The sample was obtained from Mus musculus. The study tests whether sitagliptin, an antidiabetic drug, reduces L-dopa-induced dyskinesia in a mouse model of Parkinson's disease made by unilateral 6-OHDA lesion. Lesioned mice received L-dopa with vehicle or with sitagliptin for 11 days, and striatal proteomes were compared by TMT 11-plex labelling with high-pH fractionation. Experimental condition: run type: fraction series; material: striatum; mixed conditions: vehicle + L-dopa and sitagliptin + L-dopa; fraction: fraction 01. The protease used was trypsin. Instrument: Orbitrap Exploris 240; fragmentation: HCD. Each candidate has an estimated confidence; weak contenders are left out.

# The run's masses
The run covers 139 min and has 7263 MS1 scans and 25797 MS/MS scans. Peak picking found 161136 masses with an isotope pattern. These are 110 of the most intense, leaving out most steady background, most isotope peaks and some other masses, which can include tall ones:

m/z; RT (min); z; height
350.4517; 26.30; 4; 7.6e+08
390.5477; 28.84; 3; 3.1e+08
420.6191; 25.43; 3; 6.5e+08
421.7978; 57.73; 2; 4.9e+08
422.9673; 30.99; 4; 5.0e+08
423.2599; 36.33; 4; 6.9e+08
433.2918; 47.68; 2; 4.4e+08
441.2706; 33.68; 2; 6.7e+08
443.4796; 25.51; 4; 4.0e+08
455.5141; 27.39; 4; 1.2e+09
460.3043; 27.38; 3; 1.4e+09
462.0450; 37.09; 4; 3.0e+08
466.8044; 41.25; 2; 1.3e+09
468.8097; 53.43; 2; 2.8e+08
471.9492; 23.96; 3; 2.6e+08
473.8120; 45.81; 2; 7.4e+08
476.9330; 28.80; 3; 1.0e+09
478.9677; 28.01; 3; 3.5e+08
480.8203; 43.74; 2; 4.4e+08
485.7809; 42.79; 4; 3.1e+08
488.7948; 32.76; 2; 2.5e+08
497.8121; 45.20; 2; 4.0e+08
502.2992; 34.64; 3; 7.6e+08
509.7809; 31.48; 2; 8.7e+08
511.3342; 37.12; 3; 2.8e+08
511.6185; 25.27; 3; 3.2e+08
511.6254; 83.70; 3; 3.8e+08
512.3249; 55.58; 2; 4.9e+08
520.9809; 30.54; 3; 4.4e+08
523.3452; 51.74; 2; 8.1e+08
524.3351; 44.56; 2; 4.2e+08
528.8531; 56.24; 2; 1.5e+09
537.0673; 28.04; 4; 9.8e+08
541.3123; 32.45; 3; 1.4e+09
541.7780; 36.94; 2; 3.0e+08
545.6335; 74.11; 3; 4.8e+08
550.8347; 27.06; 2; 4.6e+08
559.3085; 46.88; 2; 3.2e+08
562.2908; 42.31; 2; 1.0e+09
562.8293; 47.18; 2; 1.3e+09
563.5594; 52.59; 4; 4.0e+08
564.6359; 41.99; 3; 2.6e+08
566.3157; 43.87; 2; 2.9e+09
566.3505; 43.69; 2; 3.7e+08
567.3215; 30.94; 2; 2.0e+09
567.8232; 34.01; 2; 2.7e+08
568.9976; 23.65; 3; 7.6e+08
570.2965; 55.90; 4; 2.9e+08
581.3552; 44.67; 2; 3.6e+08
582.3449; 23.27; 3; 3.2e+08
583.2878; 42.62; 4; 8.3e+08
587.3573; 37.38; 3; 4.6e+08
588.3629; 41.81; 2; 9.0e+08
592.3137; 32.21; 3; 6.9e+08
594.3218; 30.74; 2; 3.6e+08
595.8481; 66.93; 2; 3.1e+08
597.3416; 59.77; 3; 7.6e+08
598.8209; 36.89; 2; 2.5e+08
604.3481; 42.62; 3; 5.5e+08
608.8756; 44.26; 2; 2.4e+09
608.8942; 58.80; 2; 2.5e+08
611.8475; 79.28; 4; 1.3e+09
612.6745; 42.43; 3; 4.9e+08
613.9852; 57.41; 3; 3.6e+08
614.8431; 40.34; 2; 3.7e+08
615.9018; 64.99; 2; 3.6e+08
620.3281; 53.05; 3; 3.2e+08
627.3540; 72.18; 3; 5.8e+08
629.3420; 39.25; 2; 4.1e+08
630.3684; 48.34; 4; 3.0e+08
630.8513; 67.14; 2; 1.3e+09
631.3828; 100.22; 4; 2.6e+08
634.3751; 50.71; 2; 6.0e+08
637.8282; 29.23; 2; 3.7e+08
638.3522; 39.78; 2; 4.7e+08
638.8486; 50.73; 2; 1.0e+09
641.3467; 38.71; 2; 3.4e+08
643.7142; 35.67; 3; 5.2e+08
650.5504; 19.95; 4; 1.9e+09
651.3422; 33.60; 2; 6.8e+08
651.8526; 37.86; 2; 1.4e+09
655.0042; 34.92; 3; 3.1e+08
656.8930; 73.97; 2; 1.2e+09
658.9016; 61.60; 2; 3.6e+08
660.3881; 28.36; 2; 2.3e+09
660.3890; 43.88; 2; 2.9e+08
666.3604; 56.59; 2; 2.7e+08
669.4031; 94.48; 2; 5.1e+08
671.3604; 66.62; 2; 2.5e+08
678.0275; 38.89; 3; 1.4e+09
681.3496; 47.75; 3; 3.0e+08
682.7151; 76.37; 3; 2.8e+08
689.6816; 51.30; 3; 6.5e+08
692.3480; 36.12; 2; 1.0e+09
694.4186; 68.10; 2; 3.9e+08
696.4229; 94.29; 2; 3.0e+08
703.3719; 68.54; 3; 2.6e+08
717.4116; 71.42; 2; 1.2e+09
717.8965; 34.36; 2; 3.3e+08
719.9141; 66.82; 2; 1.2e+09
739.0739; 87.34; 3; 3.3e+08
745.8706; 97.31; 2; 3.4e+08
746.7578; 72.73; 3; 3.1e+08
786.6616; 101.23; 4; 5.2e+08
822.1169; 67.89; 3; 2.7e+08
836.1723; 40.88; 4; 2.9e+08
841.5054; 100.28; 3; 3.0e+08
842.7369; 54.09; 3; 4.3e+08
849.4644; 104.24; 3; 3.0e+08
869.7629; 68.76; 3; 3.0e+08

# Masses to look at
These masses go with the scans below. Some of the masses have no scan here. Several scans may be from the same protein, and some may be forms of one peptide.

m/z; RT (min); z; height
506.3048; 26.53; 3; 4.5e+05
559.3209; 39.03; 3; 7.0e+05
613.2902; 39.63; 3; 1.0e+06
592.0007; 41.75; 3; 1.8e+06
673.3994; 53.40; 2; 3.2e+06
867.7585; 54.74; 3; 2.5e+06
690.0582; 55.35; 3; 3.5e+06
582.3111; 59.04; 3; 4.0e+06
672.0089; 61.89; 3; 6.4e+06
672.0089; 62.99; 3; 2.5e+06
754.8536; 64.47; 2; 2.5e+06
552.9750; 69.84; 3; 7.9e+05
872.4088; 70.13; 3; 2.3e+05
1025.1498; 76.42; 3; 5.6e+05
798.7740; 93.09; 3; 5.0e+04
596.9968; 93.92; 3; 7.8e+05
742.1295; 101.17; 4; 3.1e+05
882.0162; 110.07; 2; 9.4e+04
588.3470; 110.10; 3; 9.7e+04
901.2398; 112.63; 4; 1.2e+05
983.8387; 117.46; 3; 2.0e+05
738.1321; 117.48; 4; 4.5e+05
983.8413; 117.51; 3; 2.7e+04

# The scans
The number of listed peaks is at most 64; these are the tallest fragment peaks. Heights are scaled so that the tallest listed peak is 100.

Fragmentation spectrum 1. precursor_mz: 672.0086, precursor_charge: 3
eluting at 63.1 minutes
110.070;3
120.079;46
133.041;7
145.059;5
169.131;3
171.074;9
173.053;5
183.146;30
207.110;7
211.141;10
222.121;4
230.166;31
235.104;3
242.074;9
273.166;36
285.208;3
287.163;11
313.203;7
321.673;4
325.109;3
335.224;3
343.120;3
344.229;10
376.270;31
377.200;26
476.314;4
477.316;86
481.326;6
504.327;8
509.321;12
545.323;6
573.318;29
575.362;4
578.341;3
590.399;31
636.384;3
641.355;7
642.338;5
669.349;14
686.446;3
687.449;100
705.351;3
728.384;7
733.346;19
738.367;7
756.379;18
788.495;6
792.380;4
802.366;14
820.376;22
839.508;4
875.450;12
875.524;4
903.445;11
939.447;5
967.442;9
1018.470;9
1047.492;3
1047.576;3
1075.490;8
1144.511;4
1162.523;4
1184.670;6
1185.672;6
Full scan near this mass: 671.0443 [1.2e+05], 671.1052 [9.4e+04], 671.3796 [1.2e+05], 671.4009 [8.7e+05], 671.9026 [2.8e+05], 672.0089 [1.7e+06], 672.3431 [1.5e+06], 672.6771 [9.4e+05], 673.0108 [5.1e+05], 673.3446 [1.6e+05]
Peak assignments: immonium F (120.079); immonium C(cam) (133.041); int GS (145.059); int N(+0.98)G (173.053); int PI-CO (183.146); int SF-CO (207.110); int PI (211.141); whole tag (230.166); int SF (235.104); y4-H2O^2 (335.224); y4^2 (344.229); y1 (376.270); b1 (377.200); y2 (477.316); b3-CH4SO (509.321); a3 (545.323); b3 (573.318); y3 (590.399); b4-CH4SO (669.349); y4 (687.449); a4 (705.351); b4 (733.346); b5-CH4SO (756.379); y5 (788.495); a5 (792.380); b5-H2O (802.366); b5 (820.376); y6 (875.524); b6-CH4SO (903.445); a6 (939.447); b6 (967.442); b7-CH4SO (1018.470); y8 (1047.576); b8-CH4SO (1075.490); b9-CH4SO (1162.523)
Ranked matches:
#1 (+229.16)-M(+15.99)PVC(+57.02)SFN(+0.98)GSTPITK(+229.16) 0.95
Protein: Reticulon-3 (Rtn3, Q9ES97)

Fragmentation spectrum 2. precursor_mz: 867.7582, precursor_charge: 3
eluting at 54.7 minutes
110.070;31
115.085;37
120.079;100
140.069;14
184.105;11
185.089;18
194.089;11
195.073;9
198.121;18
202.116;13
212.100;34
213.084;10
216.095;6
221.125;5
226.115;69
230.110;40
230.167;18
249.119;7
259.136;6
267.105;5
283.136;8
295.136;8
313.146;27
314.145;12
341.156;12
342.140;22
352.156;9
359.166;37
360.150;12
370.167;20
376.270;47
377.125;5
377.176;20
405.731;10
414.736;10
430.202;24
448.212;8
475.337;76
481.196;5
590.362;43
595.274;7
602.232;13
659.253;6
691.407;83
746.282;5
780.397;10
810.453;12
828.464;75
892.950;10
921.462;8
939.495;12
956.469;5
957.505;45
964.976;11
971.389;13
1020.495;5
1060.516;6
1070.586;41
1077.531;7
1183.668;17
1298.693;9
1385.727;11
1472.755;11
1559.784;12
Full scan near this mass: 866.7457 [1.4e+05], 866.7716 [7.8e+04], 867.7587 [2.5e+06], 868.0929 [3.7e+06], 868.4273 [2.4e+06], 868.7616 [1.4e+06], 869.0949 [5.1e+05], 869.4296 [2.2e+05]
Peak assignments: immonium H (110.070); immonium F (120.079); int PQ-CO (198.121); a2 (202.116); b2-H2O (212.100); b2-NH3 (213.084); int QS (216.095); int TF-CO (221.125); int PQ (226.115); b2 (230.110); whole tag (230.167); int TF (249.119); int EH (267.105); int GPQ (283.136); int PQS-H2O (295.136); int PQS (313.146); b3-H2O (359.166); b3-NH3 (360.150); int PQSG (370.167); y1 (376.270); int SSSD (377.125); b3 (377.176); y5-H2O^2 (405.731); y5^2 (414.736); b4-H2O (430.202); b4 (448.212); y2 (475.337); y3 (590.362); int PQSGPQ (595.274); int PQSSSD (602.232); y4 (691.407); y12^2 (780.397); y5-H2O (810.453); y5 (828.464); y14^2 (892.950); y15^2 (921.462); y6-H2O (939.495); y16-NH3^2 (956.469); y6 (957.505); y16^2 (964.976); y17-NH3^2 (1020.495); y7 (1070.586); y18^2 (1077.531); y8 (1183.668); y9 (1298.693); y10 (1385.727); y11 (1472.755); y12 (1559.784)
Ranked matches:
#1 QTFAPQSGPQSSSDILEHTDVK(+229.16) 0.99
Protein: Reticulon-3 (Rtn3, Q9ES97)

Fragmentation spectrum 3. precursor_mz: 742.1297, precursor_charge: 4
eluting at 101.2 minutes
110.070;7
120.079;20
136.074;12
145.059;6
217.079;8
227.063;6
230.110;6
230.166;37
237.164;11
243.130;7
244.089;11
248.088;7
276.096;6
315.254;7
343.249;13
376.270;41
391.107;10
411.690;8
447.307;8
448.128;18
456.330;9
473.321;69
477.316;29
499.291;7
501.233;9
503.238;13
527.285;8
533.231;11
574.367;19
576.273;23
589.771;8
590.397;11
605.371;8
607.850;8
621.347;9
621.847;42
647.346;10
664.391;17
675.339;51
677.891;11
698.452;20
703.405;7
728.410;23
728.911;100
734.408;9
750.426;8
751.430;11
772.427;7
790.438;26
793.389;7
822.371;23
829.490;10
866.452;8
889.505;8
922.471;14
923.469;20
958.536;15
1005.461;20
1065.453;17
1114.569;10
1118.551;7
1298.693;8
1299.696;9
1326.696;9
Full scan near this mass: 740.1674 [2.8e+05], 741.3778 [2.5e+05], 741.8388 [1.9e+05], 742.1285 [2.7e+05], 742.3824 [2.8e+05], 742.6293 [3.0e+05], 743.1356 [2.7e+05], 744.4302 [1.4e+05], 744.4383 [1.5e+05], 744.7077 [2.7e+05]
Peak assignments: whole tag (230.166); y2^2 (237.164); y1 (376.270); y2 (473.321); y3 (574.367); b4 (576.273); a5 (647.346); b5 (675.339); y4 (703.405); y5-H2O (772.427); y5 (790.438); b6 (822.371); y6 (889.505); b8 (1065.453)
Ranked matches:
#1 (+229.16)-DSGSVM(+15.99)QDLLTVTQNLEVSETPK(+229.16) 0.90
Protein: Melanoma-associated antigen D1 (Maged2, Q9ER67)

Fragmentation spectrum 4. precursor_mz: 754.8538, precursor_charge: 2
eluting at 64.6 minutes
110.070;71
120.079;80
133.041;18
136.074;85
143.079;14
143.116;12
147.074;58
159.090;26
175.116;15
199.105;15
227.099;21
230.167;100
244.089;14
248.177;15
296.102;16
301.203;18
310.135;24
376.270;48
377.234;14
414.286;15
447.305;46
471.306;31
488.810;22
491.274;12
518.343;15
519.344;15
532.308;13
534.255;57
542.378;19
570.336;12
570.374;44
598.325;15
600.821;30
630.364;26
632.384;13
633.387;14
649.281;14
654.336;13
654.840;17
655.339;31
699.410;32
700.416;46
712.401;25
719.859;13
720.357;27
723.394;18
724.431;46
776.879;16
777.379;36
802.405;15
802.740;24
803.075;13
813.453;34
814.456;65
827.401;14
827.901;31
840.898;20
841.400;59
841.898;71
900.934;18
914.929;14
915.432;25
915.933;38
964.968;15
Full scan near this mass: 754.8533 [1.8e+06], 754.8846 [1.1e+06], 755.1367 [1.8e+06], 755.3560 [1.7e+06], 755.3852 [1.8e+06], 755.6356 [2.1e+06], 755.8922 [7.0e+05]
Peak assignments: immonium C(cam) (133.041); immonium Y (136.074); y1 (147.074); whole tag (230.167); b1 (301.203); y2 (310.135); b2 (414.286); b3 (471.306); a4 (542.378); b4 (570.374); b5 (699.410); b6 (813.453)
Ranked matches:
#1 (+229.16)-ALGVENPEC(+57.02)YQ 0.99
Protein: Major facilitator superfamily domain-containing protein 4A (Mfsd4a, Q6PDC8)

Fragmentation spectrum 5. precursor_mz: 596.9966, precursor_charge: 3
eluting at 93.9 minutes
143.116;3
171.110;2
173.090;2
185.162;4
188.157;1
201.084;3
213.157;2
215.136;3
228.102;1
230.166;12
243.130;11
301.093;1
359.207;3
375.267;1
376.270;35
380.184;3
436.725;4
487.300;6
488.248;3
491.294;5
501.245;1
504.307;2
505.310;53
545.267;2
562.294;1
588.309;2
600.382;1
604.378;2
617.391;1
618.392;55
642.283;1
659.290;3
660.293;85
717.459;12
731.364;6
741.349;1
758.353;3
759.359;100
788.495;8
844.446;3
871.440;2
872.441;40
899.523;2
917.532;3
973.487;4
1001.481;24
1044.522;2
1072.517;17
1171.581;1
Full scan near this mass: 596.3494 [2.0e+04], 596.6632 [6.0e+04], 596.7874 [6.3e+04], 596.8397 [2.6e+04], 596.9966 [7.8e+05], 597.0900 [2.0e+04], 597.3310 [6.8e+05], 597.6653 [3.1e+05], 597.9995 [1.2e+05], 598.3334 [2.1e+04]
Peak assignments: int AV-CO (143.116); int AV (171.110); int EA-CO (173.090); int VL-CO (185.162); int EA (201.084); int VL (213.157); int LE-CO (215.136); whole tag (230.166); int LE (243.130); b1 (359.207); y1 (376.270); y2-H2O (487.300); b2 (488.248); y2 (505.310); b3 (545.267); y3-H2O (600.382); y3 (618.392); b4-H2O (642.283); b4 (660.293); y4 (717.459); a5 (731.364); b5-H2O (741.349); b5 (759.359); y5 (788.495); a6 (844.446); b6 (872.441); y6-H2O (899.523); y6 (917.532); a7 (973.487); b7 (1001.481); a8 (1044.522); b8 (1072.517); b9 (1171.581)
Ranked matches:
#1 (+229.16)-EEGDVLEAVLEK(+229.16) 0.99
Protein: Reticulon-3 (Rtn3, Q9ES97)

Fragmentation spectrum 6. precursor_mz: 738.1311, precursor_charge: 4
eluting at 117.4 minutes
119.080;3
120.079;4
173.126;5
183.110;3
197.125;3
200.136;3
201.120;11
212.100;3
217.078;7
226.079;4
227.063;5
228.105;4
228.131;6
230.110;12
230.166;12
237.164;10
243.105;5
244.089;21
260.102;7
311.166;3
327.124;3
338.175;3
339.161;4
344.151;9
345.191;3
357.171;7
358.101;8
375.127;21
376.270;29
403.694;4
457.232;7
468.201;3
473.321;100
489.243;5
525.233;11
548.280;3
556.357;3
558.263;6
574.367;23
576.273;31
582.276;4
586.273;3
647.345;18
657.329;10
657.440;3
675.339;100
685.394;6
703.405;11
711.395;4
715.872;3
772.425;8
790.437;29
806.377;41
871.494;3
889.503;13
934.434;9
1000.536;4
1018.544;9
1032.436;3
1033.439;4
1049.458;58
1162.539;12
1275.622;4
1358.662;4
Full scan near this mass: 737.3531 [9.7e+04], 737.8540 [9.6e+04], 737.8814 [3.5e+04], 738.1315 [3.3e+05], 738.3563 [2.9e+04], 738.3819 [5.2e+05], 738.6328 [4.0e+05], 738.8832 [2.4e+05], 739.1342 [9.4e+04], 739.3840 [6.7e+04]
Compared with scan 3, the neutral mass is about 15.99 Da lighter. The peaks in common include that scan's b5, y1, y2, y2^2, y3, y4, y5 and y6. Moved by the same mass: that scan's b6 to 806.377, b8 to 1049.458.
Peak assignments: int TV-CO (173.126); int TV-H2O (183.110); int NL-CO (200.136); int TV (201.120); int TQ-H2O (212.100); int SE (217.078); int NL (228.131); int TQ (230.110); whole tag (230.166); y2^2 (237.164); int QN (243.105); int QD (244.089); int MQ (260.102); int TQN (344.151); b1 (345.191); int QDL (357.171); int MQD (375.127); y1 (376.270); int TQNL (457.232); y2 (473.321); b3 (489.243); a4 (548.280); y3-H2O (556.357); b4-H2O (558.263); y3 (574.367); b4 (576.273); a5 (647.345); b5-H2O (657.329); b5 (675.339); y4-H2O (685.394); y4 (703.405); y5-H2O (772.425); y5 (790.437); b6 (806.377); y6-H2O (871.494); y6 (889.503); b7 (934.434); y7-H2O (1000.536); y7 (1018.544); b8-NH3 (1032.436); b8-NH3 iso1 (1033.439); b8 (1049.458); b9 (1162.539); b10 (1275.622); b11-H2O (1358.662)
Ranked matches:
#1 (+229.16)-DSGSVMQDLLTVTQNLEVSETPK(+229.16) 0.99
Protein: Melanoma-associated antigen D1 (Maged2, Q9ER67)

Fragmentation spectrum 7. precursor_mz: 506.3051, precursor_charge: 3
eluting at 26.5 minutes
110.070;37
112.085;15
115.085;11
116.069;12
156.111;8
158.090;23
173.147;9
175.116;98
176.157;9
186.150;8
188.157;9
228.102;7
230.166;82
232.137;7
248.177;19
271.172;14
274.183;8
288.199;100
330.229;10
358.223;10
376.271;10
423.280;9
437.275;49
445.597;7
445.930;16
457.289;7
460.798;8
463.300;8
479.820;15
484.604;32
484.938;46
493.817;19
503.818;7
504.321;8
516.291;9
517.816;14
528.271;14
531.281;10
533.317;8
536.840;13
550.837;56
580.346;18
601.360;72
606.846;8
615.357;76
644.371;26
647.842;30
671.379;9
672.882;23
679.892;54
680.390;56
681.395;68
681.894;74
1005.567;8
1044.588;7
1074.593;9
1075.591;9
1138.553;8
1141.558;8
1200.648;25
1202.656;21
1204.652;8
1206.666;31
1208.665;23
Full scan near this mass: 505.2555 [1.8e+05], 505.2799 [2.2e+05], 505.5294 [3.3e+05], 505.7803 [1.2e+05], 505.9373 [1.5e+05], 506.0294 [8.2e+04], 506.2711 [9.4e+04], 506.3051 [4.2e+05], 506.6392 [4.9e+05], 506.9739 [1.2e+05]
Peak assignments: immonium R-NH3 (112.085); y1-NH3 (158.090); y1 (175.116); whole tag (230.166); y2-NH3 (271.172); y2 (288.199); a1 (330.229); b1 (358.223); b4^2 (437.275); b5^2 (493.817); b3 (516.291); y4 (531.281); b6^2 (550.837); y8^2 (580.346); b7-NH3^2 (606.846); b7^2 (615.357)
Ranked matches:
#1 (+229.16)-QGTK(+229.16)INEIR 0.99
Protein: Poly(rC)-binding protein 3 (Pcbp3, P57722)

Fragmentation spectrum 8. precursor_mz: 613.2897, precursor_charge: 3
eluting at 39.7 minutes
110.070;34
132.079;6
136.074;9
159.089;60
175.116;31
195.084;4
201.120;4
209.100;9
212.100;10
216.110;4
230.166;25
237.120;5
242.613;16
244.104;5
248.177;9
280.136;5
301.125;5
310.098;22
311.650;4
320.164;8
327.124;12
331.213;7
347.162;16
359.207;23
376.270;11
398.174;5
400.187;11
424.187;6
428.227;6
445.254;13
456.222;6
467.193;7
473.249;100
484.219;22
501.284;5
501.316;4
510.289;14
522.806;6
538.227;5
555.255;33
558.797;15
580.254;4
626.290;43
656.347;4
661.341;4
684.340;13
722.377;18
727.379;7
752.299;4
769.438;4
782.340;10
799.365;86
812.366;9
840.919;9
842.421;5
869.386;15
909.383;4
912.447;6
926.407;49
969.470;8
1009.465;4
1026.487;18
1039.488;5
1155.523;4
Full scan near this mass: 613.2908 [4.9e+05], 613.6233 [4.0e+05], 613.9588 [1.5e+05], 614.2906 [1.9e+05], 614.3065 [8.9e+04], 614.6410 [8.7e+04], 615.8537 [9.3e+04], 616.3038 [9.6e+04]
Peak assignments: immonium H (110.070); immonium W (159.089); y1 (175.116); int HG (195.084); int AH (209.100); int NP (212.100); int GW-CO (216.110); whole tag (230.166); y4^2 (242.613); int GW (244.104); int AAH (280.136); int GGW (301.125); int PND (327.124); a1 (331.213); y3 (347.162); b1 (359.207); y7-NH3^2 (398.174); a2 (445.254); b2-NH3 (456.222); y4-NH3 (467.193); b2 (473.249); y4 (484.219); y5-NH3 (538.227); y5 (555.255); y6 (626.290); a4 (656.347); b4 (684.340); b5-NH3 (782.340); b5 (799.365); y7 (812.366); y8 (869.386); y9-NH3 (909.383); b6 (912.447); y9 (926.407); b7 (969.470); b8-NH3 (1009.465); b8 (1026.487); y10 (1039.488)
Ranked matches:
#1 (+229.16)-ENPNDLGGWAAHGDR 0.99
Protein: Reticulon-3 (Rtn3, Q9ES97)

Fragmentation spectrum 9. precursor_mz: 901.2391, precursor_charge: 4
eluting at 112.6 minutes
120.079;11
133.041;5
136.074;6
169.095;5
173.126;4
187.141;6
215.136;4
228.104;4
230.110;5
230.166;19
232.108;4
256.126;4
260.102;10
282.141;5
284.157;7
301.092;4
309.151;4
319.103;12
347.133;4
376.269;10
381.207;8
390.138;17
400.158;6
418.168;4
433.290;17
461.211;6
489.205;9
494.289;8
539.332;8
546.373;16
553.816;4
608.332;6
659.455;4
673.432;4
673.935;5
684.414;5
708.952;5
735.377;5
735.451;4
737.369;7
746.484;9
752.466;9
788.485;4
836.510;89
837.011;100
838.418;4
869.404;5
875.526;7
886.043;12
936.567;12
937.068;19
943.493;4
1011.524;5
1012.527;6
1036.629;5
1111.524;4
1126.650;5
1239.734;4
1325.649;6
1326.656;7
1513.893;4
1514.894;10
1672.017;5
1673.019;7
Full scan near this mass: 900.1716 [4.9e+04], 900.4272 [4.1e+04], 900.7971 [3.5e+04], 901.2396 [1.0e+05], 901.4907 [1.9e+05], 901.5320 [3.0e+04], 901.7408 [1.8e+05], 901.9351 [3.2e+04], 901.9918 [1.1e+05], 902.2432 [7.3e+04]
Peak assignments: immonium F (120.079); immonium C(cam) (133.041); int AP (169.095); int LT-CO (187.141); int LT (215.136); int SAA (230.110); whole tag (230.166); a2 (232.108); int PAS (256.126); b2 (260.102); int PPS (282.141); int PSV (284.157); int C(+57.02)SA-H2O (301.092); int C(+57.02)SA (319.103); b3 (347.133); y1 (376.269); int PPSV (381.207); int C(+57.02)SAA (390.138); b4-H2O (400.158); b4 (418.168); y2 (433.290); a5 (461.211); b5 (489.205); int PPSVL (494.289); y3 (546.373); int PPSVLN (608.332); y4 (659.455); y8^2 (673.432); y8^2 iso1 (673.935); int PASAK(+229.16) (684.414); y9^2 (708.952); y5 (746.484); y10^2 (752.466); y12^2 (836.510); y12^2 iso1 (837.011); b9 (869.404); y6 (875.526); y13^2 (886.043); y14^2 (936.567); y14^2 iso1 (937.068); y16^2 (1036.629); y12 (1672.017); y12 iso1 (1673.019)
Ranked matches:
#1 VC(+57.02)SAAPPSVLNETGFSLTVPASAK(+229.16)LESLLGK(+229.16) 0.99
Protein: Reticulon-3 (Rtn3, Q9ES97)

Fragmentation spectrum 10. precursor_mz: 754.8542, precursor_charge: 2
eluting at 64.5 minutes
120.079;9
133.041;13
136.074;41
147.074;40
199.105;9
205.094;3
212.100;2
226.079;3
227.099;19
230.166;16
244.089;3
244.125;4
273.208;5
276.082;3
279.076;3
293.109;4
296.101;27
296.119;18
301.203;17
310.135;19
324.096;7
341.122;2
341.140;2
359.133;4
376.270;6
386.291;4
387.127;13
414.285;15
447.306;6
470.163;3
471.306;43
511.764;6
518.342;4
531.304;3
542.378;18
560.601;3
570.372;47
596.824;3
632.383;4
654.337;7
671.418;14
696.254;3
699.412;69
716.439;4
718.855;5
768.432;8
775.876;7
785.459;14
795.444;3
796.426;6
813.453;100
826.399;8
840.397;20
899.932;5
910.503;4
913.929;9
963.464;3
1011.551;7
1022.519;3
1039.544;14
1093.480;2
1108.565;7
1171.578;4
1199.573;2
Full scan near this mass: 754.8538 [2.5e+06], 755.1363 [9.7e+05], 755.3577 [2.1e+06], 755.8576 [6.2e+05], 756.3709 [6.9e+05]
Same precursor as scan 4 and at about the same time. Recurring here: that scan's b1, b2, b3, b4, b5, b6, y1 and y2.
Peak assignments: immonium C(cam) (133.041); immonium Y (136.074); y1 (147.074); int PE-CO (199.105); int NP (212.100); int EN-H2O (226.079); int PE (227.099); whole tag (230.166); int EN (244.089); a1 (273.208); y2-NH3 (293.109); int C(+57.02)Y-CO (296.101); b1 (301.203); y2 (310.135); int C(+57.02)Y (324.096); int ENP (341.140); a2 (386.291); int PEC(+57.02) (387.127); b2 (414.285); y3 (470.163); b3 (471.306); a4 (542.378); b4 (570.372); a5 (671.418); y5 (696.254); b5 (699.412); a6 (785.459); b6-H2O (795.444); b6-NH3 (796.426); b6 (813.453); b7 (910.503); a8 (1011.551); b8-NH3 (1022.519); b8 (1039.544); a9 (1171.578); b9 (1199.573)
Ranked matches:
#1 (+229.16)-ALGVENPEC(+57.02)YQ 0.99
Protein: Major facilitator superfamily domain-containing protein 4A (Mfsd4a, Q6PDC8)

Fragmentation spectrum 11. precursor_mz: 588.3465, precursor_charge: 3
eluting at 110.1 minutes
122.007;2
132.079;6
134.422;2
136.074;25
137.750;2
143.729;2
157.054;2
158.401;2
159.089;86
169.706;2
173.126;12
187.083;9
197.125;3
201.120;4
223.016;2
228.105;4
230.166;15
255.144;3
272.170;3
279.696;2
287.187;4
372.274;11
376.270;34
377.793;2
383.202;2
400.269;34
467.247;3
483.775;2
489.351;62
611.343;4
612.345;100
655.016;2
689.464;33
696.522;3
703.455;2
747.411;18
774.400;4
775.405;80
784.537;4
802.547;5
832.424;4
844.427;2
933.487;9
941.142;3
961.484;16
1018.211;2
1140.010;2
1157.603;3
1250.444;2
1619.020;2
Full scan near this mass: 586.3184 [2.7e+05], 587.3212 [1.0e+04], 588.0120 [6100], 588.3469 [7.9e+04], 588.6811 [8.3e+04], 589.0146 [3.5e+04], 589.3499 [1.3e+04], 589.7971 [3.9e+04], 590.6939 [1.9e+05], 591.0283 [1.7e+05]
Peak assignments: immonium Y (136.074); immonium W (159.089); int TV-CO (173.126); int TV (201.120); whole tag (230.166); b1 (287.187); a2 (372.274); y1 (376.270); b2 (400.269); y2 (489.351); b4 (612.345); y4 (689.464); a5 (747.411); b5 (775.405); y5-H2O (784.537); y5 (802.547); a6 (933.487); b6 (961.484); b8-H2O (1157.603)
Ranked matches:
#1 (+229.16)-GIPDYWLTVLK(+229.16) 0.99
Protein: Nucleosome assembly protein 1-like 3 (Nap1l3, Q794H2)

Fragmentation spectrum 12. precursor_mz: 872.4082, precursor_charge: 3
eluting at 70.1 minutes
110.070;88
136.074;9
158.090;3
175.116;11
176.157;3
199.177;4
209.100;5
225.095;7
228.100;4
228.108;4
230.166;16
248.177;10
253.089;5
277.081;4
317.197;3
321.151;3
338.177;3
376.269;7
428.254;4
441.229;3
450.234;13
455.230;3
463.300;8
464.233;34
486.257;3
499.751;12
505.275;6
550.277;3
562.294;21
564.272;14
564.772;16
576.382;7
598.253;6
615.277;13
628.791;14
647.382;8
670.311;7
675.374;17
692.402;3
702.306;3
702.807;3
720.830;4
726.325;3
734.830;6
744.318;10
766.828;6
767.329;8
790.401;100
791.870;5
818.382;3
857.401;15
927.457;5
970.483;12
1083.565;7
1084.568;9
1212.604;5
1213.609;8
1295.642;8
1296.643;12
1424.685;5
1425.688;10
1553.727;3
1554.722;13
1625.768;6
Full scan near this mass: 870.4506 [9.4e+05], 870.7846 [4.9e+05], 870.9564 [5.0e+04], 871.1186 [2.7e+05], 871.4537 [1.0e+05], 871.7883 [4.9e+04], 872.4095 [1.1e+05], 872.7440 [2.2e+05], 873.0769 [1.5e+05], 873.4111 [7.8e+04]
Peak assignments: immonium H (110.070); immonium Y (136.074); y1-NH3 (158.090); y1 (175.116); int HA (209.100); int DH-CO (225.095); whole tag (230.166); int DH (253.089); int EM(+15.99) (277.081); b1 (317.197); y2-NH3 (321.151); y2 (338.177); b7-H2O^2 (455.230); b7^2 (464.233); b8^2 (499.751); b3 (505.275); b4 (562.294); b9^2 (564.272); b9^2 iso1 (564.772); y4-NH3 (598.253); y4 (615.277); b10^2 (628.791); a5 (647.382); b5 (675.374); b11^2 (702.306); b11^2 iso1 (702.807); y5 (744.318); b12^2 (766.828); b12^2 iso1 (767.329); b6 (790.401); y6 (857.401); b7 (927.457); y7 (970.483); y8 (1083.565); y8 iso1 (1084.568); y9 (1212.604); y10-CH4SO (1295.642); y10-CH4SO iso1 (1296.643); y11-CH4SO (1424.685); y12-CH4SO (1553.727)
Ranked matches:
#1 (+229.16)-SSTGIDHAEEM(+15.99)ELLLENYYR 0.99
Protein: Magnesium transporter MRS2 homolog, mitochondrial (Mrs2, Q5NCE8)

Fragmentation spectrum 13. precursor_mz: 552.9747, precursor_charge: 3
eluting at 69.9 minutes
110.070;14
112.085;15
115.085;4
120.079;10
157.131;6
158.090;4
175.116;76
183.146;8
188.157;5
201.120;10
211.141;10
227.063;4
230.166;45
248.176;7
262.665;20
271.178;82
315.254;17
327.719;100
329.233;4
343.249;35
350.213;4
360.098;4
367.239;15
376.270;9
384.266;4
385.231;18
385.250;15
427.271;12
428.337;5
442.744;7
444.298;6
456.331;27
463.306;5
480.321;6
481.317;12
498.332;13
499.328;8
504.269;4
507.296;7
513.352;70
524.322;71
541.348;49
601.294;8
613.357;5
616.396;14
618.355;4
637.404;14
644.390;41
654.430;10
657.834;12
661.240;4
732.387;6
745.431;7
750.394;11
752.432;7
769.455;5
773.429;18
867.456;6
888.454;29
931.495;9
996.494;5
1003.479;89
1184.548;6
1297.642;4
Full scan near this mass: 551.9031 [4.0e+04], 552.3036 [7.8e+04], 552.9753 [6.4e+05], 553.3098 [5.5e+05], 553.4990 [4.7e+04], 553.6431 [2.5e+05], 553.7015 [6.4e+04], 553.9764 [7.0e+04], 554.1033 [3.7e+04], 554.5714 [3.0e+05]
Peak assignments: immonium R-NH3 (112.085); y1-NH3 (158.090); y1 (175.116); int IP-CO (183.146); int IP (211.141); whole tag (230.166); y4-NH3^2 (262.665); y4^2 (271.178); a1 (315.254); y5^2 (327.719); b1 (343.249); int EDD (360.098); int PLR (367.239); y6^2 (385.231); y3-NH3 (427.271); a2 (428.337); y7^2 (442.744); y3 (444.298); b2 (456.331); int IPLR (480.321); b3 (513.352); y4-NH3 (524.322); y4 (541.348); y10^2 (601.294); a4 (616.396); y5-NH3 (637.404); b4 (644.390); y5 (654.430); y11^2 (657.834); a5 (745.431); y6-NH3 (752.432); y6 (769.455); b5 (773.429); y7-NH3 (867.456); b6 (888.454); y8-NH3 (996.494); b7 (1003.479); y10-NH3 (1184.548); y11-NH3 (1297.642)
Ranked matches:
#1 (+229.16)-LLGMEDDIPLRR 0.99
Protein: Transient receptor potential cation channel subfamily M member 3 (Trpm3, J9SQF3)

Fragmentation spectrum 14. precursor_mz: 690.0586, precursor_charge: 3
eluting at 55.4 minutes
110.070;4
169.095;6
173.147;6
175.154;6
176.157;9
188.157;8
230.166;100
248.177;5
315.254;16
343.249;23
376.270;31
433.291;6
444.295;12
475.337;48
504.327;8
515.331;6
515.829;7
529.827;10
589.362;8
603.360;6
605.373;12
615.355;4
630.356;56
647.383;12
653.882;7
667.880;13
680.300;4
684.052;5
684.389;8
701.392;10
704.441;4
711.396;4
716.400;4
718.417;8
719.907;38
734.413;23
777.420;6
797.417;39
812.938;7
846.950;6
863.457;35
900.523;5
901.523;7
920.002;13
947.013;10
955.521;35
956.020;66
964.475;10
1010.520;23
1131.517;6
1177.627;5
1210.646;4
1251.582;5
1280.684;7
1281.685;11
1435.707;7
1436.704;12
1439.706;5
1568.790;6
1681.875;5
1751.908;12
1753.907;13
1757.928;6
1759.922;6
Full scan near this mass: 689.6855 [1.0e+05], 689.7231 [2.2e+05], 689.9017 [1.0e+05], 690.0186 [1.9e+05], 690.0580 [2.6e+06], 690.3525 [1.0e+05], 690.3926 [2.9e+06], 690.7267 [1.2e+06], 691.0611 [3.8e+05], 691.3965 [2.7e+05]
Peak assignments: whole tag (230.166); a1 (315.254); b1 (343.249); y1 (376.270); b2 (444.295); y2 (475.337); b3 (515.331); b6^2 (529.827); b7^2 (603.360); int ADAK(+229.16) (615.355); b4 (630.356); y4 (647.383); b8^2 (667.880); p-H2O^3 (684.052); y8^2 (684.389); b5 (701.392); b9^2 (711.396); y5-H2O (716.400); y9^2 (719.907); y5 (734.413); y10^2 (777.420); b11^2 (797.417); y11^2 (812.938); b12^2 (846.950); y6 (863.457); y7 (1010.520)
Ranked matches:
#1 (+229.16)-LTADAK(+229.16)FESGDVK(+229.16) 0.99
Protein: COMM domain-containing protein 4 (Commd4, Q9CQ02)

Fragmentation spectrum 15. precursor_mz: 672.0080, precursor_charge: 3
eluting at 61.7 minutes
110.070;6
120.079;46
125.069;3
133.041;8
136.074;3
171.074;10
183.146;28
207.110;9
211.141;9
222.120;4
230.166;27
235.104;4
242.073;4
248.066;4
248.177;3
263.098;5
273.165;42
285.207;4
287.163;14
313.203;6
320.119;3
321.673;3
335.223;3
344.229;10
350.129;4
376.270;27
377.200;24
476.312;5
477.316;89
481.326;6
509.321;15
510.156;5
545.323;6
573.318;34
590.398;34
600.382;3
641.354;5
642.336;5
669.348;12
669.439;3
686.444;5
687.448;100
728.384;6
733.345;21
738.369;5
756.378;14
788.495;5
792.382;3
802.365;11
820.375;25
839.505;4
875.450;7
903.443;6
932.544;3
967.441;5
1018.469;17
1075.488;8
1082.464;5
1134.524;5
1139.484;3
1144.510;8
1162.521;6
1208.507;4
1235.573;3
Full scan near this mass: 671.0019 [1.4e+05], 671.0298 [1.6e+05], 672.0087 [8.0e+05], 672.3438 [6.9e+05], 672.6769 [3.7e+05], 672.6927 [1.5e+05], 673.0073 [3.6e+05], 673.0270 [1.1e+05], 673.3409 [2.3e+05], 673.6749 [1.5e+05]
The same precursor as scan 1. Recurring here: scan 1's b5, b6, y1, y2, y3, y4, y4^2 and y5.
Peak assignments: immonium F (120.079); immonium C(cam) (133.041); int PI-CO (183.146); int SF-CO (207.110); int PI (211.141); whole tag (230.166); int SF (235.104); int C(+57.02)S (248.066); int FN(+0.98) (263.098); int FN(+0.98)G (320.119); y4-H2O^2 (335.223); y4^2 (344.229); int SFN(+0.98) (350.129); y1 (376.270); b1 (377.200); y2 (477.316); b3-CH4SO (509.321); int C(+57.02)SFN(+0.98) (510.156); a3 (545.323); b3 (573.318); y3 (590.398); b4-CH4SO (669.348); y4-H2O (669.439); y4 (687.448); b4 (733.345); b5-CH4SO (756.378); y5 (788.495); a5 (792.382); b5-H2O (802.365); b5 (820.375); b6-CH4SO (903.443); y7 (932.544); b6 (967.441); b7-CH4SO (1018.469); b8-CH4SO (1075.488); b7 (1082.464); b8 (1139.484); b9-CH4SO (1162.521); b9-H2O (1208.507)
Ranked matches:
#1 (+229.16)-M(+15.99)PVC(+57.02)SFN(+0.98)GSTPITK(+229.16) 0.99
Protein: Reticulon-3 (Rtn3, Q9ES97)

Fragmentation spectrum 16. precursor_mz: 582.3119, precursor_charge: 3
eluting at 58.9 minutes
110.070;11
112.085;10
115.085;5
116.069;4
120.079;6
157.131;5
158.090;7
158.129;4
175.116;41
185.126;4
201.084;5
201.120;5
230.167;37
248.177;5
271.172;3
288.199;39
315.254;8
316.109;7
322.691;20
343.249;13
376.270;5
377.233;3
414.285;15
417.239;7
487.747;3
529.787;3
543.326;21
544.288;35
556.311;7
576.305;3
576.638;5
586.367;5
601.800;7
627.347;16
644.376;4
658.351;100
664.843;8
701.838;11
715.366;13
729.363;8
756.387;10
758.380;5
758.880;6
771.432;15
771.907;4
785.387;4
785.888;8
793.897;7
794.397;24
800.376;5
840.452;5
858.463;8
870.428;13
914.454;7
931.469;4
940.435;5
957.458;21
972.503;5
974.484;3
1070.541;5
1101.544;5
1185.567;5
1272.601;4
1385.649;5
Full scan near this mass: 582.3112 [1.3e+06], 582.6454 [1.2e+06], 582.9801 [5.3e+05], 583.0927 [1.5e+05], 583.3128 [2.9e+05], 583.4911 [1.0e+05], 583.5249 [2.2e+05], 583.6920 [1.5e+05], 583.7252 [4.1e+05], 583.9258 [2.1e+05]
Peak assignments: immonium R-NH3 (112.085); y1-NH3 (158.090); y1 (175.116); int AE (201.084); int LS (201.120); whole tag (230.167); y2-NH3 (271.172); y2 (288.199); a1 (315.254); int AED (316.109); y5^2 (322.691); b1 (343.249); b2 (414.285); y3 (417.239); y8^2 (487.747); b3 (543.326); y9^2 (544.288); y4-NH3 (556.311); p-H2O^3 (576.305); p-NH3^3 (576.638); y10^2 (601.800); y5-NH3 (627.347); y5 (644.376); b4 (658.351); b10^2 (664.843); y12^2 (701.838); b11^2 (729.363); y6-NH3 (756.387); b5 (771.432); b6-H2O (840.452); b6 (858.463); y7-NH3 (870.428); y8-NH3 (957.458); b7 (972.503); y8 (974.484); y9-NH3 (1070.541); b8 (1101.544); y10-NH3 (1185.567); y12-NH3 (1385.649)
Ranked matches:
#1 (+229.16)-LAEDLSNEARELR 0.99
Protein: Magnesium transporter MRS2 homolog, mitochondrial (Mrs2, Q5NCE8)

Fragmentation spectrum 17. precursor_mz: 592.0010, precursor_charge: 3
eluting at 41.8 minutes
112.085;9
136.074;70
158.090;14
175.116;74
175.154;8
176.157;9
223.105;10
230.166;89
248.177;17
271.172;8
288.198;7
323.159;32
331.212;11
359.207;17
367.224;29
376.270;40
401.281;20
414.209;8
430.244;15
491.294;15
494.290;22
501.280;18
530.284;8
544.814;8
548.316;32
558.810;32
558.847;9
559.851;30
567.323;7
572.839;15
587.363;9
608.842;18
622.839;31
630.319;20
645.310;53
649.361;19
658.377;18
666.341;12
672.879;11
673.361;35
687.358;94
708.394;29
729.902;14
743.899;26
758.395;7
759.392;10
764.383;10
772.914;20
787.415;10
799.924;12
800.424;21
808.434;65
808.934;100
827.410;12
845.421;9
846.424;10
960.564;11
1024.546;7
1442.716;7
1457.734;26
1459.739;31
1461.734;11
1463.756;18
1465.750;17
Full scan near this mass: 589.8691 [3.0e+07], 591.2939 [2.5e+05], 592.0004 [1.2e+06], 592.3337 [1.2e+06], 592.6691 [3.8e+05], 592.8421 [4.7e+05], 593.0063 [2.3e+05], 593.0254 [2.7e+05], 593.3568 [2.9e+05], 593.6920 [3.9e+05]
Peak assignments: immonium R-NH3 (112.085); y1-NH3 (158.090); y1 (175.116); whole tag (230.166); y2-NH3 (271.172); y2 (288.198); a1 (331.212); b1 (359.207); y3 (401.281); b2 (430.244); b5^2 (494.290); b3 (501.280); b6^2 (558.810); y7^2 (572.839); b7^2 (622.839); b4 (630.319); y5 (658.377); y9^2 (672.879); b8^2 (687.358); y10^2 (708.394); b9^2 (743.899); y6 (787.415)
Ranked matches:
#1 (+229.16)-EAAEK(+229.16)EQELLR 0.99
Protein: Guanylate-binding protein 7 (Gbp7, Q91Z40)

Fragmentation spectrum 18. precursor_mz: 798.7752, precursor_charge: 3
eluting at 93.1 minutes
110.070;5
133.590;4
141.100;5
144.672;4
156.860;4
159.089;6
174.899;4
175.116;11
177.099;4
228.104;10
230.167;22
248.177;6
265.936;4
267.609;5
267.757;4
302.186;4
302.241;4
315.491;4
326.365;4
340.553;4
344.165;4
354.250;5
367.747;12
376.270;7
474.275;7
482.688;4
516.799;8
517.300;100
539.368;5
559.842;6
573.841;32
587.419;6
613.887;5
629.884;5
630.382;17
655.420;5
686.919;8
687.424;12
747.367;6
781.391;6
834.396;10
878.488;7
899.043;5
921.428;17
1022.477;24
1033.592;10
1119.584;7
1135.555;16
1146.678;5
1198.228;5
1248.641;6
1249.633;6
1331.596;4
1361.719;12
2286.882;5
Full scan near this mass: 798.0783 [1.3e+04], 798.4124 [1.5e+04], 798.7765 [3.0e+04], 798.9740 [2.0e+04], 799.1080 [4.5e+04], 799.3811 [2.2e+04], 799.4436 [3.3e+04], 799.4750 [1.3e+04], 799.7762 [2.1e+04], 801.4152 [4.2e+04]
Peak assignments: immonium W (159.089); y1 (175.116); whole tag (230.167); y2-NH3 (344.165); b2^2 (367.747); y3 (474.275); b5^2 (517.300); b6^2 (573.841); b1 (587.419); b7^2 (630.382); b8^2 (686.919); b8^2 iso1 (687.424); y6 (747.367); y7 (834.396); y8 (921.428); y9 (1022.477); b5 (1033.592); y10 (1135.555); b6 (1146.678); y11 (1248.641); y12 (1361.719)
Ranked matches:
#1 (+229.16)-K(+229.16)FPSDLLLTSSSGELWR 0.99
Protein: Cytosolic arginine sensor for mTORC1 subunit 1 (Castor1, Q9CWQ8)

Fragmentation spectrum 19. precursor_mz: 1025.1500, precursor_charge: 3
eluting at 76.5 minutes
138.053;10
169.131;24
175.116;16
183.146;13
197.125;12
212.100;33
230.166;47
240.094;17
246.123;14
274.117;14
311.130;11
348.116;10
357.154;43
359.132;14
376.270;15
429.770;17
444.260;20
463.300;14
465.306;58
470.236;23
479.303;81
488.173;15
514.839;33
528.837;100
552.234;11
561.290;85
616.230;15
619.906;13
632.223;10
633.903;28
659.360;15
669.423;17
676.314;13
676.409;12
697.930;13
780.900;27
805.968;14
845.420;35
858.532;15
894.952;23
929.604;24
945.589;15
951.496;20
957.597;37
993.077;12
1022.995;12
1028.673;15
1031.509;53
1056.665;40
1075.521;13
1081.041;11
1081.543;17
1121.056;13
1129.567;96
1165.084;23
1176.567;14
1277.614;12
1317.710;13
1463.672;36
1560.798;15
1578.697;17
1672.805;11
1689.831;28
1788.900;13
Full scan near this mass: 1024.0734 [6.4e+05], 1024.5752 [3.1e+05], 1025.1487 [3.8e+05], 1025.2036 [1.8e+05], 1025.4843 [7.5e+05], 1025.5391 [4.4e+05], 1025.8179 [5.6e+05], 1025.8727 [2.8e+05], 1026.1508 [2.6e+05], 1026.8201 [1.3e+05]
Peak assignments: whole tag (230.166); b3-H2O (240.094); int M(+15.99)EA (348.116); int PVC(+57.02) (357.154); int PNM(+15.99) (359.132); y1 (376.270); y2 (463.300); int PVC(+57.02)L (470.236); int PNM(+15.99)E (488.173); b6-CH4SO (552.234); b6 (616.230); y9^2 (659.360); y4 (676.409); y11^2 (780.900); y12^2 (845.420); y13^2 (894.952); y6 (945.589); y14^2 (951.496); y15-NH3^2 (1022.995); y15^2 (1031.509); y16^2 (1081.041); y16^2 iso1 (1081.543); y17-NH3^2 (1121.056); y17^2 (1129.567); y18^2 (1165.084); y9 (1317.710); y11 (1560.798); y12-NH3 (1672.805); y12 (1689.831); y13 (1788.900)
Ranked matches:
#1 (+42.01)-ASGPNM(+15.99)EAPVC(+57.02)LVENENEELRVNSK(+229.16) 0.99
Protein: Guanylate-binding protein 7 (Gbp7, Q91Z40)

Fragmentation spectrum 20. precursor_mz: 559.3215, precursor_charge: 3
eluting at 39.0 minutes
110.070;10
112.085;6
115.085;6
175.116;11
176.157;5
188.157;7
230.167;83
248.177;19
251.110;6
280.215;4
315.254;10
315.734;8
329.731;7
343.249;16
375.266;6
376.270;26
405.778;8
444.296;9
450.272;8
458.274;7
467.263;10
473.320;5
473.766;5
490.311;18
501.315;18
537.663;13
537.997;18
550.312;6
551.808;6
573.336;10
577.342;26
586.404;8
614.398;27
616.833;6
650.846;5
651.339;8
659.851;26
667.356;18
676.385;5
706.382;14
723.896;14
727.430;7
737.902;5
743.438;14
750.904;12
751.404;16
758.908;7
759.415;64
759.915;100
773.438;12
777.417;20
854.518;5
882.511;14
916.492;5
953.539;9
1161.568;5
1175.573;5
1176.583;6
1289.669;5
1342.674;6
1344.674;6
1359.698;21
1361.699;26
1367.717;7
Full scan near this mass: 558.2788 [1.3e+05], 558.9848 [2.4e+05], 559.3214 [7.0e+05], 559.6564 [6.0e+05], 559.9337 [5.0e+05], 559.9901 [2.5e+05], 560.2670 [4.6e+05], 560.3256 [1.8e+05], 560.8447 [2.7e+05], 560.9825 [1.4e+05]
Peak assignments: immonium R-NH3 (112.085); whole tag (230.167); a1 (315.254); b1 (343.249); y1 (376.270); b2 (444.296); b6^2 (450.272); y6^2 (467.263); a3 (473.320); y2 (490.311); b3 (501.315); b8^2 (550.312); y3 (577.342); a4 (586.404); b4 (614.398); y9^2 (616.833); b10^2 (650.846); y10^2 (667.356); y4 (706.382); b5 (743.438); y5-H2O (759.415); y5 (777.417); b6-NH3 (882.511); y6-NH3 (916.492); b7-NH3 (953.539)
Ranked matches:
#1 (+229.16)-LTGLERAESNK(+229.16) 0.99
Protein: Transient receptor potential cation channel subfamily M member 3 (Trpm3, J9SQF3)

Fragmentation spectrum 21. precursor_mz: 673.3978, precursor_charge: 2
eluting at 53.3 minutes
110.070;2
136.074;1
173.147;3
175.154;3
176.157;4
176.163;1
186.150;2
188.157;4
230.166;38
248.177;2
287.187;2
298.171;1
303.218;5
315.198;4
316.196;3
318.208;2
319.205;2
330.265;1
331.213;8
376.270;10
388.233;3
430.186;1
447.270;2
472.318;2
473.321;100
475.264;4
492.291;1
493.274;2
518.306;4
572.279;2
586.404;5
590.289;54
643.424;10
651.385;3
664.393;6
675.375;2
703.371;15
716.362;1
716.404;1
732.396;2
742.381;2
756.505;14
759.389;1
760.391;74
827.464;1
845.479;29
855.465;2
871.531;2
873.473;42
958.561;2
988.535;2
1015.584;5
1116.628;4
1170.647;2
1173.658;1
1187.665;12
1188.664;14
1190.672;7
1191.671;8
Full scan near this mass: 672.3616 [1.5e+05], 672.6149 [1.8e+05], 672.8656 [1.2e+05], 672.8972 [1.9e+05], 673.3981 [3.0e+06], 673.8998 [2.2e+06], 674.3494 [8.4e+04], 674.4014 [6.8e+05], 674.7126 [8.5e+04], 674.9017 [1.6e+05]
Peak assignments: whole tag (230.166); a1 (303.218); b1 (331.213); y1 (376.270); b2 (388.233); a3 (447.270); y2 (473.321); b3 (475.264); b4-H2O (572.279); y3 (586.404); b4 (590.289); y4 (643.424); p-H2O^2 (664.393); a5 (675.375); b5 (703.371); a6 (732.396); b6-H2O (742.381); y5 (756.505); b6 (760.391); a7 (845.479); b7-H2O (855.465); y6 (871.531); b7 (873.473); y7 (958.561); y8 (1015.584)
Ranked matches:
#1 (+229.16)-TGSDLGIPK(+229.16) 0.99
Protein: Reticulon-3 (Rtn3, Q9ES97)

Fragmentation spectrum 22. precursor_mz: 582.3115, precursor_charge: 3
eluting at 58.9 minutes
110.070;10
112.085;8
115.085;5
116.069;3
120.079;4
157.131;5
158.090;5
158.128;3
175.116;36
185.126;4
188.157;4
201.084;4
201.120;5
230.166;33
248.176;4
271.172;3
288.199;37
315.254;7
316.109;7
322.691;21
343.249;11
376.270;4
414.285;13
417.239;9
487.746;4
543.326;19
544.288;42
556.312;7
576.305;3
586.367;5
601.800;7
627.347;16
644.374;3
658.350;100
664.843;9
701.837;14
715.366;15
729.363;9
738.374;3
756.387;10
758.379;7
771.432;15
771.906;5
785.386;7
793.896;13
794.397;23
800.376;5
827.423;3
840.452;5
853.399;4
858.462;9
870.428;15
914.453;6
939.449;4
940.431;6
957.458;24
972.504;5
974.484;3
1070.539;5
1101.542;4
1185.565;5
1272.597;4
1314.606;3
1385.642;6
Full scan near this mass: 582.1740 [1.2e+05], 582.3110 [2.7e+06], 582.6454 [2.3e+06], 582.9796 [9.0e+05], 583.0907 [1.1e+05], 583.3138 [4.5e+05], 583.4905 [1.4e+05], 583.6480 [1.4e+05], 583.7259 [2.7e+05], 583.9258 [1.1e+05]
The same precursor as scan 16 and at about the same time. Shared peaks include scan 16's y3, y5, y5^2, y8, y8^2, y9^2, y10^2 and y12^2.
Peak assignments: immonium R-NH3 (112.085); y1-NH3 (158.090); y1 (175.116); int AE (201.084); int LS (201.120); whole tag (230.166); y2-NH3 (271.172); y2 (288.199); a1 (315.254); int AED (316.109); y5^2 (322.691); b1 (343.249); b2 (414.285); y3 (417.239); y8^2 (487.746); b3 (543.326); y9^2 (544.288); y4-NH3 (556.312); p-H2O^3 (576.305); y10^2 (601.800); y5-NH3 (627.347); y5 (644.374); b4 (658.350); b10^2 (664.843); y12^2 (701.837); b11^2 (729.363); y6-NH3 (756.387); b5 (771.432); b6-H2O (840.452); b6 (858.462); y7-NH3 (870.428); y8-NH3 (957.458); b7 (972.504); y8 (974.484); y9-NH3 (1070.539); b8 (1101.542); y10-NH3 (1185.565); y11-NH3 (1314.606); y12-NH3 (1385.642)
Ranked matches:
#1 (+229.16)-LAEDLSNEARELR 0.99
Protein: Magnesium transporter MRS2 homolog, mitochondrial (Mrs2, Q5NCE8)

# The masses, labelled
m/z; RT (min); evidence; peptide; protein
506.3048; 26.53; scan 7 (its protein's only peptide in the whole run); (+229.16)-QGTK(+229.16)INEIR; Pcbp3 (rests on one peptide)
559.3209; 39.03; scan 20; (+229.16)-LTGLERAESNK(+229.16); Trpm3
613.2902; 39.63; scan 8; (+229.16)-ENPNDLGGWAAHGDR; Rtn3
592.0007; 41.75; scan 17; (+229.16)-EAAEK(+229.16)EQELLR; Gbp7
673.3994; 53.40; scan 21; (+229.16)-TGSDLGIPK(+229.16); Rtn3
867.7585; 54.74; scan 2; QTFAPQSGPQSSSDILEHTDVK(+229.16); Rtn3
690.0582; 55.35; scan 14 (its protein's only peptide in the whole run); (+229.16)-LTADAK(+229.16)FESGDVK(+229.16); Commd4 (rests on one peptide)
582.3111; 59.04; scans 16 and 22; (+229.16)-LAEDLSNEARELR; Mrs2
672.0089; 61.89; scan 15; (+229.16)-M(+15.99)PVC(+57.02)SFN(+0.98)GSTPITK(+229.16); Rtn3
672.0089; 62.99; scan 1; (+229.16)-M(+15.99)PVC(+57.02)SFN(+0.98)GSTPITK(+229.16); Rtn3
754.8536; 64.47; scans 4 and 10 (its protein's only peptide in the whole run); (+229.16)-ALGVENPEC(+57.02)YQ; Mfsd4a (rests on one peptide)
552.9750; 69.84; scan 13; (+229.16)-LLGMEDDIPLRR; Trpm3
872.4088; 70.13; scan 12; (+229.16)-SSTGIDHAEEM(+15.99)ELLLENYYR; Mrs2
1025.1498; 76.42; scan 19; (+42.01)-ASGPNM(+15.99)EAPVC(+57.02)LVENENEELRVNSK(+229.16); Gbp7
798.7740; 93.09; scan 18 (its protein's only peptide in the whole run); (+229.16)-K(+229.16)FPSDLLLTSSSGELWR; Castor1 (rests on one peptide)
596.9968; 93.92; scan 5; (+229.16)-EEGDVLEAVLEK(+229.16); Rtn3
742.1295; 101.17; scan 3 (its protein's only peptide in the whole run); (+229.16)-DSGSVM(+15.99)QDLLTVTQNLEVSETPK(+229.16); Maged2 (rests on one peptide)
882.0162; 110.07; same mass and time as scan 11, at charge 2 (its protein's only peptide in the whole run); (+229.16)-GIPDYWLTVLK(+229.16); Nap1l3 (rests on one peptide)
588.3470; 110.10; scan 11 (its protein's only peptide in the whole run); (+229.16)-GIPDYWLTVLK(+229.16); Nap1l3 (rests on one peptide)
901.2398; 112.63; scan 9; VC(+57.02)SAAPPSVLNETGFSLTVPASAK(+229.16)LESLLGK(+229.16); Rtn3
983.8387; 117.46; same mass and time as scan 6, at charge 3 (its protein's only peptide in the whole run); (+229.16)-DSGSVMQDLLTVTQNLEVSETPK(+229.16); Maged2 (rests on one peptide)
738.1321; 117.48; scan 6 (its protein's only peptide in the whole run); (+229.16)-DSGSVMQDLLTVTQNLEVSETPK(+229.16); Maged2 (rests on one peptide)
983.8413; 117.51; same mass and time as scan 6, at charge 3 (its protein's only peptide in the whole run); (+229.16)-DSGSVMQDLLTVTQNLEVSETPK(+229.16); Maged2 (rests on one peptide)

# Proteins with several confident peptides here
- Scans 1, 2, 5, 8, 9, 15 and 21: 6 peptides of Reticulon-3 (Rtn3, Q9ES97). These scans cover residues 254-268, 373-386, 558-588, 617-628 and 710-740 of its 964 residues.
- Scans 12, 16 and 22: 2 peptides of Magnesium transporter MRS2 homolog, mitochondrial (Mrs2, Q5NCE8). These scans cover residues 273-305 of its 434 residues.
- Scans 13 and 20: 2 peptides of Transient receptor potential cation channel subfamily M member 3 (Trpm3, J9SQF3). These scans cover residues 622-633 and 1295-1305 of its 1732 residues.
- Scans 17 and 19: 2 peptides of Guanylate-binding protein 7 (Gbp7, Q91Z40). These scans cover residues 2-26 and 496-506 of its 638 residues.